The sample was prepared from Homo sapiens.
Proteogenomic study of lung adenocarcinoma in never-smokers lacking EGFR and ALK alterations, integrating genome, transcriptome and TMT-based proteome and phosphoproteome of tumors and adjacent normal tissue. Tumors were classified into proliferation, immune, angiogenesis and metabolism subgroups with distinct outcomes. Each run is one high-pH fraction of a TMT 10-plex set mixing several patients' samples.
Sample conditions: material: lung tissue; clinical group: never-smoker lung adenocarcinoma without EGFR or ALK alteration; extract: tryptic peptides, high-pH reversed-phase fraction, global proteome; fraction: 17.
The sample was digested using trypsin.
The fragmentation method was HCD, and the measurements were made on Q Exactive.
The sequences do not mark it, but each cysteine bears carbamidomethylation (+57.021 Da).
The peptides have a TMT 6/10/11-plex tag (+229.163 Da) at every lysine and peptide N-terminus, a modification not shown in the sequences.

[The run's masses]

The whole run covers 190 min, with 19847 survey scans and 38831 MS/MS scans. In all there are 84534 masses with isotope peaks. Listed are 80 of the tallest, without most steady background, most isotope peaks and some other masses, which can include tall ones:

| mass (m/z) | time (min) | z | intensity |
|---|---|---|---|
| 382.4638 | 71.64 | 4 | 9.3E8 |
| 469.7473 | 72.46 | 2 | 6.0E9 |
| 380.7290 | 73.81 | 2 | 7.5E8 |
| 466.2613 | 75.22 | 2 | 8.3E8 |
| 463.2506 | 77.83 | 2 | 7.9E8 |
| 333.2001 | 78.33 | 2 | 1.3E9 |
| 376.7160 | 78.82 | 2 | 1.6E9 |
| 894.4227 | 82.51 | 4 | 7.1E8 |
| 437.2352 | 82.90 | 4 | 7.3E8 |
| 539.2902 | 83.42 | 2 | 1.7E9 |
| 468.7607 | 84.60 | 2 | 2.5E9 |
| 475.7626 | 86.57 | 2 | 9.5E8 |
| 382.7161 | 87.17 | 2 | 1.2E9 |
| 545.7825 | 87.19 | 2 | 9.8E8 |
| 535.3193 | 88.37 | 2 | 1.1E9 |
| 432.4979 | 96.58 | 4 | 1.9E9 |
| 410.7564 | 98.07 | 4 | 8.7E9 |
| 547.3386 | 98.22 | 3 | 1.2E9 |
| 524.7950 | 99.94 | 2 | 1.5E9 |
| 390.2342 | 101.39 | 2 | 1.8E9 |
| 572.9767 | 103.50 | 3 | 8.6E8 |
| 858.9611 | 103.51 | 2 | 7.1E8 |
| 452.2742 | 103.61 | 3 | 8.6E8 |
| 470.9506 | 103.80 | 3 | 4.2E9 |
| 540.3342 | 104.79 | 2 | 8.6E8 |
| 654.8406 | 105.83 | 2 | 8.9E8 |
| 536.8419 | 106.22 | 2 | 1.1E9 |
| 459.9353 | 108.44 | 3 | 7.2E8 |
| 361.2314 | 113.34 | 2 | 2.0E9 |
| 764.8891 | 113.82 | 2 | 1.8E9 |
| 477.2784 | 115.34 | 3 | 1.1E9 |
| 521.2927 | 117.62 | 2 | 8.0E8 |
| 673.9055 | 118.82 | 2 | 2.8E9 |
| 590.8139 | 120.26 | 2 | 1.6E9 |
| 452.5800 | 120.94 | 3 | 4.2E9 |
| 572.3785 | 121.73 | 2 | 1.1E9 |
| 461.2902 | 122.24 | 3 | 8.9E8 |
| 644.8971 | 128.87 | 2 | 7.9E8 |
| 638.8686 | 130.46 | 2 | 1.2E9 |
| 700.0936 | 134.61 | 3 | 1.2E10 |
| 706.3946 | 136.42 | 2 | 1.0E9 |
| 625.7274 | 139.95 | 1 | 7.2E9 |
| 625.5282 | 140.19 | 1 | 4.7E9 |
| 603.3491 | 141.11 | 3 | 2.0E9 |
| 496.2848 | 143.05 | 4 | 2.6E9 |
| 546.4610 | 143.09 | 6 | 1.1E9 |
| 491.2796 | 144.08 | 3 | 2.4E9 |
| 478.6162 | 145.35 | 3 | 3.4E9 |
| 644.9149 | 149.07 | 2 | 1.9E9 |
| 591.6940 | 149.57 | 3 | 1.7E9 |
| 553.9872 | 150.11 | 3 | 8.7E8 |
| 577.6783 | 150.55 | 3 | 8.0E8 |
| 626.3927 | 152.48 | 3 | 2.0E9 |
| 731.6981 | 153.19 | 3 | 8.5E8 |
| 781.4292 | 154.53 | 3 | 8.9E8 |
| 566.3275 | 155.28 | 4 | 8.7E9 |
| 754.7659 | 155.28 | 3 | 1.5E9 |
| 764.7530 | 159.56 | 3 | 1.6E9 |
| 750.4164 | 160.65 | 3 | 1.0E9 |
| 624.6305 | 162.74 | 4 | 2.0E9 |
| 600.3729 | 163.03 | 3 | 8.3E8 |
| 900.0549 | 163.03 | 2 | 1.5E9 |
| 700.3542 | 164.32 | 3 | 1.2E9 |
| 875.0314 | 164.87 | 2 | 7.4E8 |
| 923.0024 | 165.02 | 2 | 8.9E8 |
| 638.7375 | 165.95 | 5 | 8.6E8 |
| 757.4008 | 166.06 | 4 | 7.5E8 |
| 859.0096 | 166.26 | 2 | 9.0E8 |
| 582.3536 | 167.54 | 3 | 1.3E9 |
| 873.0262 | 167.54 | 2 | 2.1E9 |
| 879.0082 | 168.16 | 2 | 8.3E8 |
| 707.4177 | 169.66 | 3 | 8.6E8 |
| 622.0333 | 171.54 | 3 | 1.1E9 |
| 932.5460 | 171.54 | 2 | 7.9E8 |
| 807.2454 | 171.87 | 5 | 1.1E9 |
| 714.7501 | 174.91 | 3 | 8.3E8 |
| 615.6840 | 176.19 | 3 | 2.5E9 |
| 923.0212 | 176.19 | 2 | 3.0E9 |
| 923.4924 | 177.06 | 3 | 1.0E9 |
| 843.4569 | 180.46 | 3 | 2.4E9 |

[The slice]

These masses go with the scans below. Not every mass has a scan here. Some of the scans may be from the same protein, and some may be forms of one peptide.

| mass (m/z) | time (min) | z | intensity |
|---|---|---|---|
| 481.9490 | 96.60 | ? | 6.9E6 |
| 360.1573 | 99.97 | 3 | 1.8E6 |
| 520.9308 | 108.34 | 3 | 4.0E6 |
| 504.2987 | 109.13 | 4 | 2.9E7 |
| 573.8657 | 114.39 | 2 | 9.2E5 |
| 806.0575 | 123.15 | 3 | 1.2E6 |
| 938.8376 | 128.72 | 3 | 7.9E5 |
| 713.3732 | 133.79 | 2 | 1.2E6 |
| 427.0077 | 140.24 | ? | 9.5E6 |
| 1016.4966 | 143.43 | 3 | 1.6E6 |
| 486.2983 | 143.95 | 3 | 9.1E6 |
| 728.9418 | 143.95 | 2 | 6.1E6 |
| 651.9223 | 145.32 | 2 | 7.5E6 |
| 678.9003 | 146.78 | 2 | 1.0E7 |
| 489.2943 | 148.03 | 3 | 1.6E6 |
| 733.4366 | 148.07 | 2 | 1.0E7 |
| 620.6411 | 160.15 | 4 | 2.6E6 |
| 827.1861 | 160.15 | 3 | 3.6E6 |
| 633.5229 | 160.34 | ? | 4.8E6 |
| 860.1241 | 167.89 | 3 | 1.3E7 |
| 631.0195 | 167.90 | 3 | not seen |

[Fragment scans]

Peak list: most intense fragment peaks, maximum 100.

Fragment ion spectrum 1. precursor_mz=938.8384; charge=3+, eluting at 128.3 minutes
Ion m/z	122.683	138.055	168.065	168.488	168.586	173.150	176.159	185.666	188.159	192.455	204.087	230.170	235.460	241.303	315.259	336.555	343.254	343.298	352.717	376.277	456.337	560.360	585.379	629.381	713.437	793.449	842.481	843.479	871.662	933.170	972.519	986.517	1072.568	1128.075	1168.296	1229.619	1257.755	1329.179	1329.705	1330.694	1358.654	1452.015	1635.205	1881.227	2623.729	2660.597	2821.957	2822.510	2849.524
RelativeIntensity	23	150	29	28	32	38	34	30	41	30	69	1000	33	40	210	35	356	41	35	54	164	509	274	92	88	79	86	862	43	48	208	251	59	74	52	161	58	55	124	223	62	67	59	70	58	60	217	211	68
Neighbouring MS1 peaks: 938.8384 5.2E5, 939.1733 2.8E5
Annotated peaks: 376.277 y1 +K | 560.360 y3 +PS | 843.479 y6 +PGE | 1257.755 y8 +GK | 629.381 y8^2 | 793.449 y11^2 +EQA | 343.254 b1 +I | 456.337 b2 +L | 585.379 b3 +E | 713.437 b4 +Q | 842.481 b5 +E | 1229.619 b8 +EEE | 1358.654 b9 +E | 986.517 b13^2 | 1128.075 b16^2 +PGE | 315.259 a1 | 933.170 parent-17^3 | 230.170 cleaved tag
Best candidate: ILEQEEEEEQAGKPGEPSK (99%)

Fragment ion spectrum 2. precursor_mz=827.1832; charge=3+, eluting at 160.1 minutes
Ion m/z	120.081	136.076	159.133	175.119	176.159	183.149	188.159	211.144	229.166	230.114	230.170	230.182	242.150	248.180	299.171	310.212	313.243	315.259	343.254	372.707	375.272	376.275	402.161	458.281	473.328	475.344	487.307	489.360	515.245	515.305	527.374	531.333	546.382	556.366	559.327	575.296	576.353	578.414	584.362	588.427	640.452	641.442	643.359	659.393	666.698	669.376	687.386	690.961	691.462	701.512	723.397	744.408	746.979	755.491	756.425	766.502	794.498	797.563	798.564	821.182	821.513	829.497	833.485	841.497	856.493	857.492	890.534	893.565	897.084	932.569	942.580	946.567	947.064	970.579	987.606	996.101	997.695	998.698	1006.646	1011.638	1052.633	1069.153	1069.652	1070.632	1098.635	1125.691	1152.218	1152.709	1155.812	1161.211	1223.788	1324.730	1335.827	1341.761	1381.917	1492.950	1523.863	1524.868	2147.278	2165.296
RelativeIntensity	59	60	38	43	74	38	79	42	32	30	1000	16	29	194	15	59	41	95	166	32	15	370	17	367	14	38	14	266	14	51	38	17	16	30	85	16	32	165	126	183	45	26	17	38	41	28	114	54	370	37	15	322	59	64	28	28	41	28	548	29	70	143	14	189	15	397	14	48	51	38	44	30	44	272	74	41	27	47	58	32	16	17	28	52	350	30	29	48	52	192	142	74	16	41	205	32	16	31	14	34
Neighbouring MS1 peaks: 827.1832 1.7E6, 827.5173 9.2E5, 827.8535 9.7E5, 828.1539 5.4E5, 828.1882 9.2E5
Annotated peaks: 376.275 y1 +K | 489.360 y2 +L | 588.427 y3 +V | 701.512 y4 +I | 798.564 y5 +P | 1155.812 y6 +K | 578.414 y6^2 | 1381.917 y8 +PE | 691.462 y8^2 | 755.491 y9^2 +Q | 897.084 y12^2 +GLL | 1011.638 y14^2 +TQ | 1069.153 y15^2 +D | 343.254 b1 +L | 458.281 b2 +D | 559.327 b3 +T | 687.386 b4 +Q | 744.408 b5 +G | 857.492 b6 +L | 970.579 b7 +L | 1098.635 b8 +Q | 1324.730 b10 +PE | 841.497 b11^2 +K | 946.567 b13^2 +PI | 996.101 b14^2 +V | 1052.633 b15^2 +L | 1492.950 y9-17 | 746.979 y9-17^2 | 669.376 b4-18 | 315.259 a1 | 531.333 a3 | 659.393 a4 | 829.497 a6 | 942.580 a7 | 1070.632 a8 | 821.182 parent-18^3 | 821.513 parent-17^3 | 183.149 PI-28 internal | 211.144 PI internal | 230.114 TQ internal | 242.150 LQ internal | 299.171 QGL internal | 310.212 PIV internal | 402.161 DTQG internal | 487.307 EK internal | 584.362 PEK internal | 794.498 PEKPI internal | 893.565 PEKPIV internal | 230.170 cleaved tag | 947.064 b13^2 iso1 | 1069.652 y15^2 iso1
Best candidate: LDTQGLLQPEKPIVLK (99%)

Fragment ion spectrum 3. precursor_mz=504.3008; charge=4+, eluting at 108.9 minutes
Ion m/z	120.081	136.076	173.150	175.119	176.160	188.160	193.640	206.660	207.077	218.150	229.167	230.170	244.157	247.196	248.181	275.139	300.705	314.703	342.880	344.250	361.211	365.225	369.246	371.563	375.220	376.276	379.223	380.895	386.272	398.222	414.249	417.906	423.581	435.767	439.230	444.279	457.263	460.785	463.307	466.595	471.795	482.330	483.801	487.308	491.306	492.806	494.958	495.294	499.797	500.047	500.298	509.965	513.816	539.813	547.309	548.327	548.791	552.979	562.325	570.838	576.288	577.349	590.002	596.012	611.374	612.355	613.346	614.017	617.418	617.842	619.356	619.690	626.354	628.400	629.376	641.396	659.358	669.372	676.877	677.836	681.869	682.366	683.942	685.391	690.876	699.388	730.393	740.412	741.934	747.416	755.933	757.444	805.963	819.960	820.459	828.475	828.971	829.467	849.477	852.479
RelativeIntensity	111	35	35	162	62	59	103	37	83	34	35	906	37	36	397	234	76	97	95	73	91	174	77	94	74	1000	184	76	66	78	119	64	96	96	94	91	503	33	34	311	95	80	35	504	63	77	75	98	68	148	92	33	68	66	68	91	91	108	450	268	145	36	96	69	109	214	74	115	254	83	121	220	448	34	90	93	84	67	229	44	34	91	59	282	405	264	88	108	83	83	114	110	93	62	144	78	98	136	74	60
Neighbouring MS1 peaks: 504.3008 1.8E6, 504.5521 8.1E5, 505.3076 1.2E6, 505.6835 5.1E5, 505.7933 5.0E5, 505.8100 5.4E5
Annotated peaks: 376.276 y1 +K | 617.418 y3 +LQ | 629.376 y8^2 | 386.272 b1 +R | 193.640 b1^2 | 628.400 b3 +LE | 314.703 b3^2 | 757.444 b4 +E | 379.223 b4^2 | 435.767 b5^2 +L | 513.816 b6^2 +R | 342.880 b6^3 | 570.838 b7^2 +N | 380.895 b7^3 | 423.581 b8^3 +Q | 699.388 b9^2 +E | 466.595 b9^3 | 755.933 b10^2 +L | 819.960 b11^2 +Q | 487.308 y2-17 | 244.157 y2-17^2 | 365.225 y4-17^2 | 685.391 y9-17^2 | 805.963 y11-18^2 | 482.330 b2-17 | 611.374 b3-17 | 740.412 b4-17 | 562.325 b7-17^2 | 626.354 b8-17^2 | 690.876 b9-17^2 | 747.416 b10-17^2 | 499.797 parent-18^4 | 500.047 parent-17^4 | 230.170 cleaved tag | 500.298 parent-17^4 iso1
Best candidate: RLEELRNQELQK (99%)

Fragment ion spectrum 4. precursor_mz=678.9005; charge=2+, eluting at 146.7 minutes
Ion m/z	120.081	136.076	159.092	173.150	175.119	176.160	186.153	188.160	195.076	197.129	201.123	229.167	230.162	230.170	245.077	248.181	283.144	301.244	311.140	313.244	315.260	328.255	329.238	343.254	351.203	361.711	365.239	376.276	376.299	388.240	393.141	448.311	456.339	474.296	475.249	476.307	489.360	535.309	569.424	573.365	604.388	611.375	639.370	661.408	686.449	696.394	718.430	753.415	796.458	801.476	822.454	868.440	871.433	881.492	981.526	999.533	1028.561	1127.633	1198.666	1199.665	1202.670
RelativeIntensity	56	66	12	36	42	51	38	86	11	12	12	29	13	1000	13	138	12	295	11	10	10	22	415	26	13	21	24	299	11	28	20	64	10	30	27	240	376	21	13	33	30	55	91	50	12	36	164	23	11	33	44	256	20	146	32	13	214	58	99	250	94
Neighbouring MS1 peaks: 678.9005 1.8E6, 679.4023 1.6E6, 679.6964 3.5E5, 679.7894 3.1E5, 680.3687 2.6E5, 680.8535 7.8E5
Annotated peaks: 376.276 y1 +K | 489.360 y2 +L | 604.388 y3 +D | 661.408 y4 +G | 718.430 y5 +G | 881.492 y6 +Y | 1028.561 y7 +F | 329.238 b1 +V | 476.307 b2 +F | 639.370 b3 +Y | 696.394 b4 +G | 753.415 b5 +G | 868.440 b6 +D | 981.526 b7 +L | 351.203 y5-17^2 | 301.244 a1 | 448.311 a2 | 611.375 a3 | 283.144 FY-28 internal | 311.140 FY internal | 393.141 YGGD internal | 120.081 imm(F) | 136.076 imm(Y) | 230.170 cleaved tag
Best candidate: VFYGGDLK (99%)

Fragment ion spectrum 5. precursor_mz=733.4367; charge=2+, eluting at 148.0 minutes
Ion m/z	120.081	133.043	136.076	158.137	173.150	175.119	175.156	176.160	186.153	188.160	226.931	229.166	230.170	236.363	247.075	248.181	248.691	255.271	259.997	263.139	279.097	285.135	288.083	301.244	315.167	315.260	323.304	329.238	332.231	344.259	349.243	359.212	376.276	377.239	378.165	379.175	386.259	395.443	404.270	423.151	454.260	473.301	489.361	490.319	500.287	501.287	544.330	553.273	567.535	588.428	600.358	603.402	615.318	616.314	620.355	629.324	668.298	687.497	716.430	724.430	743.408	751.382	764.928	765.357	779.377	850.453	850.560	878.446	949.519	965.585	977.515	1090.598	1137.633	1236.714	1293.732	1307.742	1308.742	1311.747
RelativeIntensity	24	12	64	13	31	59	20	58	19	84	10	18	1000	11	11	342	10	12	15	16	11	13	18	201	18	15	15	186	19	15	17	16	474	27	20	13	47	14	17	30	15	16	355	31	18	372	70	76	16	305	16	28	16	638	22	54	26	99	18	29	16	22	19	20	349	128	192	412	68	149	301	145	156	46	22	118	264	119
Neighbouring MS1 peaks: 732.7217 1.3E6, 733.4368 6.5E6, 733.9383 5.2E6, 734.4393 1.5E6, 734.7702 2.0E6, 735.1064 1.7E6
Annotated peaks: 376.276 y1 +K | 489.361 y2 +L | 588.428 y3 +V | 687.497 y4 +V | 850.560 y5 +Y | 965.585 y6 +D | 1137.633 y8 +GD | 329.238 b1 +V | 386.259 b2 +G | 501.287 b3 +D | 616.314 b4 +D | 779.377 b5 +Y | 878.446 b6 +V | 977.515 b7 +V | 1090.598 b8 +L | 301.244 a1 | 751.382 a5 | 850.453 a6 | 949.519 a7 | 724.430 parent-18^2 | 263.139 YV internal | 279.097 DY internal | 288.083 GDD internal | 378.165 DYV internal | 136.076 imm(Y) | 230.170 cleaved tag
Best candidate: VGDDYVVLK (99%)

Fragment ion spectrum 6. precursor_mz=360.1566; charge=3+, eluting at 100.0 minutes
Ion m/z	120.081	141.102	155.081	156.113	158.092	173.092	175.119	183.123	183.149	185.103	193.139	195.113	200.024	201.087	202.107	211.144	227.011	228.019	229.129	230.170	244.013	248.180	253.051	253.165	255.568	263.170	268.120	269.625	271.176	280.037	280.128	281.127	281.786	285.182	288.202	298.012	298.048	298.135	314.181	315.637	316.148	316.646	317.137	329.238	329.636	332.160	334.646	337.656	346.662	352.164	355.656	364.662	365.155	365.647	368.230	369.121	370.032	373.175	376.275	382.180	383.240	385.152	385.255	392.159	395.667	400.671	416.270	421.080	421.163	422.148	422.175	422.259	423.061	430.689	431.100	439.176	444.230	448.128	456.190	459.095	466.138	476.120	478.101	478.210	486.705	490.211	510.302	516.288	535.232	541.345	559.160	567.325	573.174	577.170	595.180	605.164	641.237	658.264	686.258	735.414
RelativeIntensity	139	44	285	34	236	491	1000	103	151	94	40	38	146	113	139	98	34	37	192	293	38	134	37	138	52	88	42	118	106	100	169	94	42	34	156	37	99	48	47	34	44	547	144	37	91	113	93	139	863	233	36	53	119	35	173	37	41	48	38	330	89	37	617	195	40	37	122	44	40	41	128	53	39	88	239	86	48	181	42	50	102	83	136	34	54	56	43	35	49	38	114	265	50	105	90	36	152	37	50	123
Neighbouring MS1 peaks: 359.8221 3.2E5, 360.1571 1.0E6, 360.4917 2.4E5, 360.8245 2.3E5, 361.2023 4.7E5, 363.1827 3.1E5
Annotated peaks: none made
Best candidate: no confident match

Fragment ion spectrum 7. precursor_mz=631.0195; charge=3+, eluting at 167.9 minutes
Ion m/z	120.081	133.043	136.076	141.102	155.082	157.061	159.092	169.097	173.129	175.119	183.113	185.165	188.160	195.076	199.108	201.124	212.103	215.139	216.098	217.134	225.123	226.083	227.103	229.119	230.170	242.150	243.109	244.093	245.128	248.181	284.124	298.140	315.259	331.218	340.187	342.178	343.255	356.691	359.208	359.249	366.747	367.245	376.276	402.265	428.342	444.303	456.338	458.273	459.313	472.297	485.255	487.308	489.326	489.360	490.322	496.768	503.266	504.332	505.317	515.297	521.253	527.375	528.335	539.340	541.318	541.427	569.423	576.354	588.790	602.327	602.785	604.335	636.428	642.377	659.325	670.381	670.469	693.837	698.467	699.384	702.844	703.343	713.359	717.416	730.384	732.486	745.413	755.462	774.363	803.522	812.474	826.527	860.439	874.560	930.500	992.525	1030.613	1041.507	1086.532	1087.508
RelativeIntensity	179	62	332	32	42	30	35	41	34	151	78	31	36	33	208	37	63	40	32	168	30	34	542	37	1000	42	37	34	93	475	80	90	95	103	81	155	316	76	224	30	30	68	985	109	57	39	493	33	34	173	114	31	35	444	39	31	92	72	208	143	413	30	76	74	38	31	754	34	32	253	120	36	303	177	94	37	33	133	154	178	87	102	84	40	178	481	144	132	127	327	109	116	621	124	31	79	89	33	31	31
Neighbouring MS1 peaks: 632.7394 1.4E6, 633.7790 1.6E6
Annotated peaks: 376.276 y1 +K | 489.360 y2 +L | 636.428 y3 +F | 367.245 y4^2 +P | 1030.613 y7 +PEA | 472.297 b2 +EI | 745.413 b4 +CL | 860.439 b5 +D | 1086.532 b7 +PE | 359.249 y1-17 | 331.218 a1 | 444.303 a2 | 604.335 a3 | 717.416 a4 | 298.140 PEA internal | 120.081 imm(F) | 133.043 imm(C(cam)) | 230.170 cleaved tag
Best candidate: EICLDPEAPFLK selected as M+1 (99%)

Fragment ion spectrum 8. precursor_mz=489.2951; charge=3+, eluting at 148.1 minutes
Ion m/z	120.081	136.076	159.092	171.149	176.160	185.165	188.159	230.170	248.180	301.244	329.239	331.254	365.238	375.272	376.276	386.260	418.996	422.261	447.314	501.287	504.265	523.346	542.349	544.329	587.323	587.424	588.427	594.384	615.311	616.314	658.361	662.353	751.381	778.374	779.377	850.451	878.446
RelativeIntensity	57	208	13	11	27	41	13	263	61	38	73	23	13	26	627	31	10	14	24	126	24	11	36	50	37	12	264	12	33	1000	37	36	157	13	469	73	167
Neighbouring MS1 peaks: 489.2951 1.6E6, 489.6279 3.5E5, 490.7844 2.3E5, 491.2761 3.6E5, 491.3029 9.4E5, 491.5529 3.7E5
The same neutral mass as scan 5, at another charge and at about the same time. Shared peaks include that scan's b1, b2, b3, b4, b5, b6, y1 and y3.
Annotated peaks: 376.276 y1 +K | 588.427 y3 +VL | 329.239 b1 +V | 386.260 b2 +G | 501.287 b3 +D | 616.314 b4 +D | 779.377 b5 +Y | 878.446 b6 +V | 301.244 a1 | 751.381 a5 | 850.451 a6 | 136.076 imm(Y) | 230.170 cleaved tag
Best candidate: VGDDYVVLK (99%)

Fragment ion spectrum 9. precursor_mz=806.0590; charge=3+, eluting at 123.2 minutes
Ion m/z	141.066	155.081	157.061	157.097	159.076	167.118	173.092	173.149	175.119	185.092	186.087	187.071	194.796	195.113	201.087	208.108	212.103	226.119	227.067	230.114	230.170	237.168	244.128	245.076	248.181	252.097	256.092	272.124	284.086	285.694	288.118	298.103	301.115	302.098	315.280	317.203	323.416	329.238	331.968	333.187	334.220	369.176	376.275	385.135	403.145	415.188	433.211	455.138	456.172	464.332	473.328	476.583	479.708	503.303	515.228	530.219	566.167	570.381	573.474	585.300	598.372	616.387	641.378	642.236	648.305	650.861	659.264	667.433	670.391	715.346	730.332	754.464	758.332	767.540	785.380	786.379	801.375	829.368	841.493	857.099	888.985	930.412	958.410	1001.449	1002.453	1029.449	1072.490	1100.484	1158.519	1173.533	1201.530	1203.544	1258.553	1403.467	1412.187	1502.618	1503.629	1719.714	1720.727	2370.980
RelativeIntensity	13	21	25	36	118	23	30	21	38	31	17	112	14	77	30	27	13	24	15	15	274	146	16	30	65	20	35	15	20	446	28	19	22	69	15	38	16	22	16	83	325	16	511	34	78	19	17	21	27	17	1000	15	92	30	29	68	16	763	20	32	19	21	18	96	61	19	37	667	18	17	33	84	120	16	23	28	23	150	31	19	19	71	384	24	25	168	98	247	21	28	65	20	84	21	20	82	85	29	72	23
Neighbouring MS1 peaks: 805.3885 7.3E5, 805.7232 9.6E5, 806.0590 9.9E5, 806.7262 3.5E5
Annotated peaks: none made
Best candidate: unidentified

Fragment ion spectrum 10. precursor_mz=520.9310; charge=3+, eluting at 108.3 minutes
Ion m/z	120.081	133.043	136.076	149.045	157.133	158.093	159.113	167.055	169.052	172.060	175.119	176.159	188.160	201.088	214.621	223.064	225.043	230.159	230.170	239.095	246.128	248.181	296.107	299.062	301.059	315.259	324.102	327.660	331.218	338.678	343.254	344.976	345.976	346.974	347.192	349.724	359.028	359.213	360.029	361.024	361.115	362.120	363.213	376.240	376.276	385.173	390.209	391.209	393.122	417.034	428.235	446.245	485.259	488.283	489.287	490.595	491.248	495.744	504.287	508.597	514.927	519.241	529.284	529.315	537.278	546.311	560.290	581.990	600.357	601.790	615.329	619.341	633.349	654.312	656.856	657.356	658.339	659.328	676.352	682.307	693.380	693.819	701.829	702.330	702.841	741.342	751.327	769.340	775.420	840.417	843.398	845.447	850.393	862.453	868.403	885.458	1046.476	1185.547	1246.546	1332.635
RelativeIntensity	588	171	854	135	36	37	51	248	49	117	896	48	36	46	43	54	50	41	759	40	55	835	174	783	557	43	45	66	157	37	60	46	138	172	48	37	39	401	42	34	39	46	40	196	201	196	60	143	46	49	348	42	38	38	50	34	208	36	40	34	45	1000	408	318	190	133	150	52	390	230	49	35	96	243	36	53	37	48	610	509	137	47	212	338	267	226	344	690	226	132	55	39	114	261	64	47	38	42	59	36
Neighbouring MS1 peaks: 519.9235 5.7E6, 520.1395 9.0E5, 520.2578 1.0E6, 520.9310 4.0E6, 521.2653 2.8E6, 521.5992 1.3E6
Annotated peaks: 175.119 y1 +R | 331.218 y2 +R | 546.311 y4 +TN | 693.380 y5 +F | 347.192 y5^2 | 601.790 y9^2 | 359.213 b1 +E | 519.241 b2 +C | 682.307 b3 +Y | 769.340 b4 +S | 868.403 b5 +V | 158.093 y1-17 | 428.235 y3-17 | 214.621 y3-17^2 | 529.284 y4-17 | 676.352 y5-17 | 338.678 y5-17^2 | 775.420 y6-17 | 862.453 y7-17 | 1185.547 y9-17 | 751.327 b4-18 | 850.393 b5-18 | 491.248 a2 | 654.312 a3 | 741.342 a4 | 840.417 a5 | 514.927 parent-18^3 | 296.107 CY-28 internal | 324.102 CY internal | 120.081 imm(F) | 133.043 imm(C(cam)) | 136.076 imm(Y) | 230.170 cleaved tag
Best candidate: ECYSVFTNRR (99%)

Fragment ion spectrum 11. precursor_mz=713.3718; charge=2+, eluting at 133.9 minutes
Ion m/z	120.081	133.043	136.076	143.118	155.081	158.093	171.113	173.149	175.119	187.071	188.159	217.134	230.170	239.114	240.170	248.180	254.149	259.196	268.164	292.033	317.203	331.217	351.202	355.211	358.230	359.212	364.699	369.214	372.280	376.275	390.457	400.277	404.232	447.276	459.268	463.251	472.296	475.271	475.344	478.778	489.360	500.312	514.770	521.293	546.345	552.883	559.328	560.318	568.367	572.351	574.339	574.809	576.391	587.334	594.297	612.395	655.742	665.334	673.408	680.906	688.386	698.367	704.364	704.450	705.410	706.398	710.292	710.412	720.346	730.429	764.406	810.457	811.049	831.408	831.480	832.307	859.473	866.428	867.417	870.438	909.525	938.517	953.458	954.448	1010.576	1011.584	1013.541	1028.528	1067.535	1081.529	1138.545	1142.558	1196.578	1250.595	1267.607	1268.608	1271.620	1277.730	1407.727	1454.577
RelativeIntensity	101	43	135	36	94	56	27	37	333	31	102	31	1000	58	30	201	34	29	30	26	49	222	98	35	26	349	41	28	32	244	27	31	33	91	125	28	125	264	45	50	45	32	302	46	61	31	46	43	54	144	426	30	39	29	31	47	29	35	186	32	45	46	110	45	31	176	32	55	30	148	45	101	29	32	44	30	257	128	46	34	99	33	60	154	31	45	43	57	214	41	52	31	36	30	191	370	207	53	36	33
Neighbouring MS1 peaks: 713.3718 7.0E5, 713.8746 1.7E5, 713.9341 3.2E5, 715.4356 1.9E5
Annotated peaks: 175.119 y1 +R | 560.318 y5 | 720.346 y6 +C | 867.417 y7 +F | 954.448 y8 +S | 1067.535 y9 +I | 359.212 b1 +E | 472.296 b2 +I | 559.328 b3 +S | 706.398 b4 +F | 866.428 b5 +C | 953.458 b6 +S | 1081.529 b7 +Q | 1138.545 b8 +G | 158.093 y1-17 | 688.386 b4-18 | 331.217 a1 | 704.364 parent-18^2 | 120.081 imm(F) | 133.043 imm(C(cam)) | 230.170 cleaved tag
Best candidate: EISFCSQGIR (99%)

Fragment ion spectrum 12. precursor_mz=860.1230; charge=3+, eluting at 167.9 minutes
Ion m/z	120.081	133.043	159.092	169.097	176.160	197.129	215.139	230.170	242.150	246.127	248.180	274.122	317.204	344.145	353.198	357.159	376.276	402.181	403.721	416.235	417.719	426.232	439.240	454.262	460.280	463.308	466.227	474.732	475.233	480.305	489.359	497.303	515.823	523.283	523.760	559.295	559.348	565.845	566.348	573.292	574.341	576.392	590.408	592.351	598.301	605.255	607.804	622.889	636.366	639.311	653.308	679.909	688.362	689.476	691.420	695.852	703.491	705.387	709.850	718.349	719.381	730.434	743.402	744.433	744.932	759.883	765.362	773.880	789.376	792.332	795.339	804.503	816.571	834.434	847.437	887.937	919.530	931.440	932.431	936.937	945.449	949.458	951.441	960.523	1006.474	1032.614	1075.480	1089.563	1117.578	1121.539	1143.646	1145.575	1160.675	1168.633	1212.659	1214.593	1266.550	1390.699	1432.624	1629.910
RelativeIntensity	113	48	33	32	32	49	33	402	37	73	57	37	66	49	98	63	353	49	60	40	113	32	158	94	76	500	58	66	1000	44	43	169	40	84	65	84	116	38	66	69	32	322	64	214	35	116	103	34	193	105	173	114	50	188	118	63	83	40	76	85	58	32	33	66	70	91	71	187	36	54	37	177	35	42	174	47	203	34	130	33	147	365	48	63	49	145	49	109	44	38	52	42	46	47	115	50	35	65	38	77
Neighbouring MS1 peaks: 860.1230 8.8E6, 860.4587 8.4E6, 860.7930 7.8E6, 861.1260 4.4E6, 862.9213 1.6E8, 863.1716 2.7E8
Annotated peaks: 376.276 y1 +K | 463.308 y2 +S | 576.392 y3 +L | 689.476 y4 +I | 804.503 y5 +D | 919.530 y6 +D | 1032.614 y7 +L | 1160.675 y8 +Q | 1629.910 y12 | 705.387 b4 | 353.198 b4^2 | 834.434 b5 +E | 417.719 b5^2 | 949.458 b6 +D | 475.233 b6^2 | 523.760 b7^2 +P | 1145.575 b8 +V | 573.292 b8^2 | 653.308 b9^2 +C | 709.850 b10^2 +L | 773.880 b11^2 +Q | 887.937 b13^2 +LD | 945.449 b14^2 +D | 1143.646 y8-17 | 688.362 b4-17 | 931.440 b6-18 | 932.431 b6-17 | 466.227 b6-18^2 | 765.362 b11-17^2 | 936.937 b14-17^2 | 1117.578 a8 | 197.129 PV internal | 242.150 LQ internal | 246.127 CL-28 internal | 274.122 CL internal | 344.145 LDD internal | 357.159 PVC internal | 402.181 CLQ internal | 598.301 PVCLQ internal | 120.081 imm(F) | 133.043 imm(C(cam)) | 230.170 cleaved tag
Best candidate: FGRDEDPVCLQLDDILSK (99%)

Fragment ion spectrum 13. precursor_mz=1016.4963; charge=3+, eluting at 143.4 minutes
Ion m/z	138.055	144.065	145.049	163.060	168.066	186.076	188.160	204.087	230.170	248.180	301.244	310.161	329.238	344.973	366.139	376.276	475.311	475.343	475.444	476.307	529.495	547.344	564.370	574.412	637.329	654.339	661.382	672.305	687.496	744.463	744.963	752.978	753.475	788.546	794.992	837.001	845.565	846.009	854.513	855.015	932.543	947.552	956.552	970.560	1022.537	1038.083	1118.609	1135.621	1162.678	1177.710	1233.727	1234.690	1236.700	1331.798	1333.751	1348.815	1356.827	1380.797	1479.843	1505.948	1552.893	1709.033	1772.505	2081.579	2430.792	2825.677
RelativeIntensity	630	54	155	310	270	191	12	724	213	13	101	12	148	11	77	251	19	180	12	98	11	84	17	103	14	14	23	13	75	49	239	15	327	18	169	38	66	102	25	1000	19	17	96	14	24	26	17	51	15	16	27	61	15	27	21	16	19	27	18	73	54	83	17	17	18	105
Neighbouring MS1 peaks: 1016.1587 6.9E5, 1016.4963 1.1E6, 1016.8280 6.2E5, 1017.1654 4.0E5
Annotated peaks: 376.276 y1 +K | 475.343 y2 +V | 574.412 y3 +V | 687.496 y4 +L | 788.546 y5 +T | 845.565 y6 +G | 1177.710 y9 +FAN | 329.238 b1 +V | 476.307 b2 +F | 547.344 b3 +A | 661.382 b4 +N | 932.543 b7 +GTL | 301.244 a1 | 138.055 HexNAc fragment oxonium | 144.065 HexNAc fragment oxonium | 168.066 HexNAc-2H2O oxonium | 186.076 HexNAc-H2O oxonium | 204.087 HexNAc oxonium | 366.139 HexHexNAc oxonium | 753.475 Y0^2 | 855.015 Y1^2 | 956.552 Y2^2 | 1118.609 Y4^2 | 1505.948 Y0 | 1709.033 Y1 | 230.170 cleaved tag
Best candidate: VFAN(+1540.53)GTLVVK selected as M+1 (90%)

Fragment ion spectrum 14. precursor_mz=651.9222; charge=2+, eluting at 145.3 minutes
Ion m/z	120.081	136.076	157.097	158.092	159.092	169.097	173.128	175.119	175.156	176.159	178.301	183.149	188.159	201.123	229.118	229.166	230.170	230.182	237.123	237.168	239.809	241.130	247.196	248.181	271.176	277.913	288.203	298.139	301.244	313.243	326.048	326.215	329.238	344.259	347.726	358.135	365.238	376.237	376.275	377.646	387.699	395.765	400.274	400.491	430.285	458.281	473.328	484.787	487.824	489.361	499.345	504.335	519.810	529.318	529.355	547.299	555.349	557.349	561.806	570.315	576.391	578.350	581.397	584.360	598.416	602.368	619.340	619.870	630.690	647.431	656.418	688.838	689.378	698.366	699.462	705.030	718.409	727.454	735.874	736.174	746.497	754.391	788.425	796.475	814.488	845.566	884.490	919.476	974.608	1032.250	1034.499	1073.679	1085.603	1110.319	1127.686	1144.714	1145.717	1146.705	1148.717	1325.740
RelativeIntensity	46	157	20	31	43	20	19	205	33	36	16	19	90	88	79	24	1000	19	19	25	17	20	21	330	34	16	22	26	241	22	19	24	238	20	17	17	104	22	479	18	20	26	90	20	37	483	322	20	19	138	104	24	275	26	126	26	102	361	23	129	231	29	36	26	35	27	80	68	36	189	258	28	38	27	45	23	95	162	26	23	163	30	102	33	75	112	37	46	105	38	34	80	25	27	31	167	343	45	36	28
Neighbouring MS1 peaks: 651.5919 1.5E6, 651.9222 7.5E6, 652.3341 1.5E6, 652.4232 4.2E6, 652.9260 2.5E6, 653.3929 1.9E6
Annotated peaks: 376.275 y1 +K | 489.361 y2 +L | 576.391 y3 +S | 647.431 y4 +A | 746.497 y5 +V | 845.566 y6 +V | 974.608 y7 +E | 329.238 b1 +V | 458.281 b2 +E | 557.349 b3 +V | 656.418 b4 +V | 727.454 b5 +A | 814.488 b6 +S | 365.238 y5-17^2 | 796.475 b6-18 | 301.244 a1 | 430.285 a2 | 529.355 a3 | 699.462 a5 | 230.170 cleaved tag
Best candidate: VEVVASLK (99%)

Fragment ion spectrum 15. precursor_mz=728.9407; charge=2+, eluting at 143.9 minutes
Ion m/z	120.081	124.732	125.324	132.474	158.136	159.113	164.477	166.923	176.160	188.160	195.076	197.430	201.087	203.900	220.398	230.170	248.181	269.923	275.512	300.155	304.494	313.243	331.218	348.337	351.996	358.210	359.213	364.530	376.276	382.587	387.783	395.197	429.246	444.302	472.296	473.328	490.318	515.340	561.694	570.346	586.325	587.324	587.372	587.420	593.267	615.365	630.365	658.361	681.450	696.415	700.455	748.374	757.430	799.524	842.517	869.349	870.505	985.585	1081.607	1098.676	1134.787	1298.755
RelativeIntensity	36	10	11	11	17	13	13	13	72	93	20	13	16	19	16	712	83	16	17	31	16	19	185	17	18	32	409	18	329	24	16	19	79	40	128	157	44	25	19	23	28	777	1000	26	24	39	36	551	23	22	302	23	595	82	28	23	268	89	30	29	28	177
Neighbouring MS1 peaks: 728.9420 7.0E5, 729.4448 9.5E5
Annotated peaks: 376.276 y1 +K | 490.318 y2 +N | 587.372 y3 +P | 700.455 y4 +L | 799.524 y5 +V | 985.585 y7 +DA | 1098.676 y8 +I | 359.213 b1 +E | 472.296 b2 +I | 587.324 b3 +D | 658.361 b4 +A | 757.430 b5 +V | 1081.607 b8 +LPN | 570.346 y3-17 | 331.218 a1 | 444.302 a2 | 630.365 a4 | 300.155 IDA internal | 230.170 cleaved tag
Best candidate: EIDAVLPNK (99%)

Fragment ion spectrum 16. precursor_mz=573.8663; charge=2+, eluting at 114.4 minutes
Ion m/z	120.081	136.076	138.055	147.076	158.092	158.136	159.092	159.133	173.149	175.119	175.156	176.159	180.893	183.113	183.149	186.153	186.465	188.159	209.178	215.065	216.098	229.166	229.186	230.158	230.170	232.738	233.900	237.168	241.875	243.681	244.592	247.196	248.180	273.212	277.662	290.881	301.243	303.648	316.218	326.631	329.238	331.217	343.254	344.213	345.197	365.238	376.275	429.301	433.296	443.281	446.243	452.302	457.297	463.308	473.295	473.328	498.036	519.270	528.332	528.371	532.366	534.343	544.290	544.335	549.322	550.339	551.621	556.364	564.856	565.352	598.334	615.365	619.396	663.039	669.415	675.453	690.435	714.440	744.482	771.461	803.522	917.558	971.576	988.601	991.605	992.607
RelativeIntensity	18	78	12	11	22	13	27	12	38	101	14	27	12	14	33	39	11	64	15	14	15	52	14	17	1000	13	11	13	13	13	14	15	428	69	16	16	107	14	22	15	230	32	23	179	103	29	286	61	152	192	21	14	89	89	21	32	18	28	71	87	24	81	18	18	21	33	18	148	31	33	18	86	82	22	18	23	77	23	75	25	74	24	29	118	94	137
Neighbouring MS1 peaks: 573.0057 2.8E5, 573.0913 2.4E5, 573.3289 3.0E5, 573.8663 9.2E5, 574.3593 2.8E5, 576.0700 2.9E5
Annotated peaks: 376.275 y1 +K | 433.296 y2 +G | 532.366 y3 +V | 619.396 y4 +S | 690.435 y5 +A | 803.522 y6 +L | 344.213 b1 +N | 457.297 b2 +L | 528.332 b3 +A | 615.365 b4 +S | 714.440 b5 +V | 771.461 b6 +G | 598.334 b4-17 | 316.218 a1 | 429.301 a2 | 564.856 parent-18^2 | 565.352 parent-17^2 | 230.170 cleaved tag
Best candidate: NLASVGK (99%)

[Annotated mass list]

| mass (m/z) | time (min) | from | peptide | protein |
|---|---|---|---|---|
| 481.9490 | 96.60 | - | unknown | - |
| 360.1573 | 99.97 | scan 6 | unknown | - |
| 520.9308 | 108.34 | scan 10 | ECYSVFTNRR | CYP3A5 (or a close relative) |
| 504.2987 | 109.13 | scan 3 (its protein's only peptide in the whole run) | RLEELRNQELQK | PSPC1 (rests on one peptide) |
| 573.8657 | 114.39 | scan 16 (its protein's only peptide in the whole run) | NLASVGK | ZNF627 (or a close relative) (rests on one peptide) |
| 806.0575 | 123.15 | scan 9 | unknown | - |
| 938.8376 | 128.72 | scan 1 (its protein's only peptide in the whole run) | ILEQEEEEEQAGKPGEPSK | SRRT (rests on one peptide) |
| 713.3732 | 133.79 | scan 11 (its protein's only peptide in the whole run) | EISFCSQGIR | TBC1D1 (rests on one peptide) |
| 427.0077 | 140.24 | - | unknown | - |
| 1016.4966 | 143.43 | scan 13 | VFAN(+1540.53)GTLVVK selected as M+1 | MXRA5 |
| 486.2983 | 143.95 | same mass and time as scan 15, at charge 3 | EIDAVLPNK | CYP3A5 (or a close relative) |
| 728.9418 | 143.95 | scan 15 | EIDAVLPNK | CYP3A5 (or a close relative) |
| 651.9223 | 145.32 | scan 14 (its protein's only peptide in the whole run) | VEVVASLK | CXCL5 (or a close relative) (rests on one peptide) |
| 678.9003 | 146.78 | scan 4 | VFYGGDLK | MXRA5 |
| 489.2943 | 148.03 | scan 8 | VGDDYVVLK | MXRA5 |
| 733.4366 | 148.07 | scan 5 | VGDDYVVLK | MXRA5 |
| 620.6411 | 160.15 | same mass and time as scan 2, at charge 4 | LDTQGLLQPEKPIVLK | CYP3A5 |
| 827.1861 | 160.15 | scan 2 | LDTQGLLQPEKPIVLK | CYP3A5 |
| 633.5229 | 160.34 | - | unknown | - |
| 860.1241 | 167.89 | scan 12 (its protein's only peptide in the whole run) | FGRDEDPVCLQLDDILSK | TXNL4B (rests on one peptide) |
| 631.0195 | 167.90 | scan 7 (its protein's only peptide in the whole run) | EICLDPEAPFLK selected as M+1 | CXCL5 (rests on one peptide) |

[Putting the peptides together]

- Scans 2, 10 and 15: 3 peptides of Cytochrome P450 3A5 (CYP3A5, P20815). These scans cover residues 97-106, 334-342 and 476-491 of its 502 residues. 2 of the peptides could also come from a close relative.
- Scans 4, 5, 8 and 13: 3 peptides of Matrix-remodeling-associated protein 5 (MXRA5, Q9NR99). These scans cover residues 2200-2209, 2227-2235 and 2255-2262 of its 2828 residues.
- Scans 7 and 14: 2 peptides of C-X-C motif chemokine 5 (CXCL5, P42830). These scans cover residues 78-85 and 89-100 of its 114 residues. 1 of the peptides could also come from a close relative.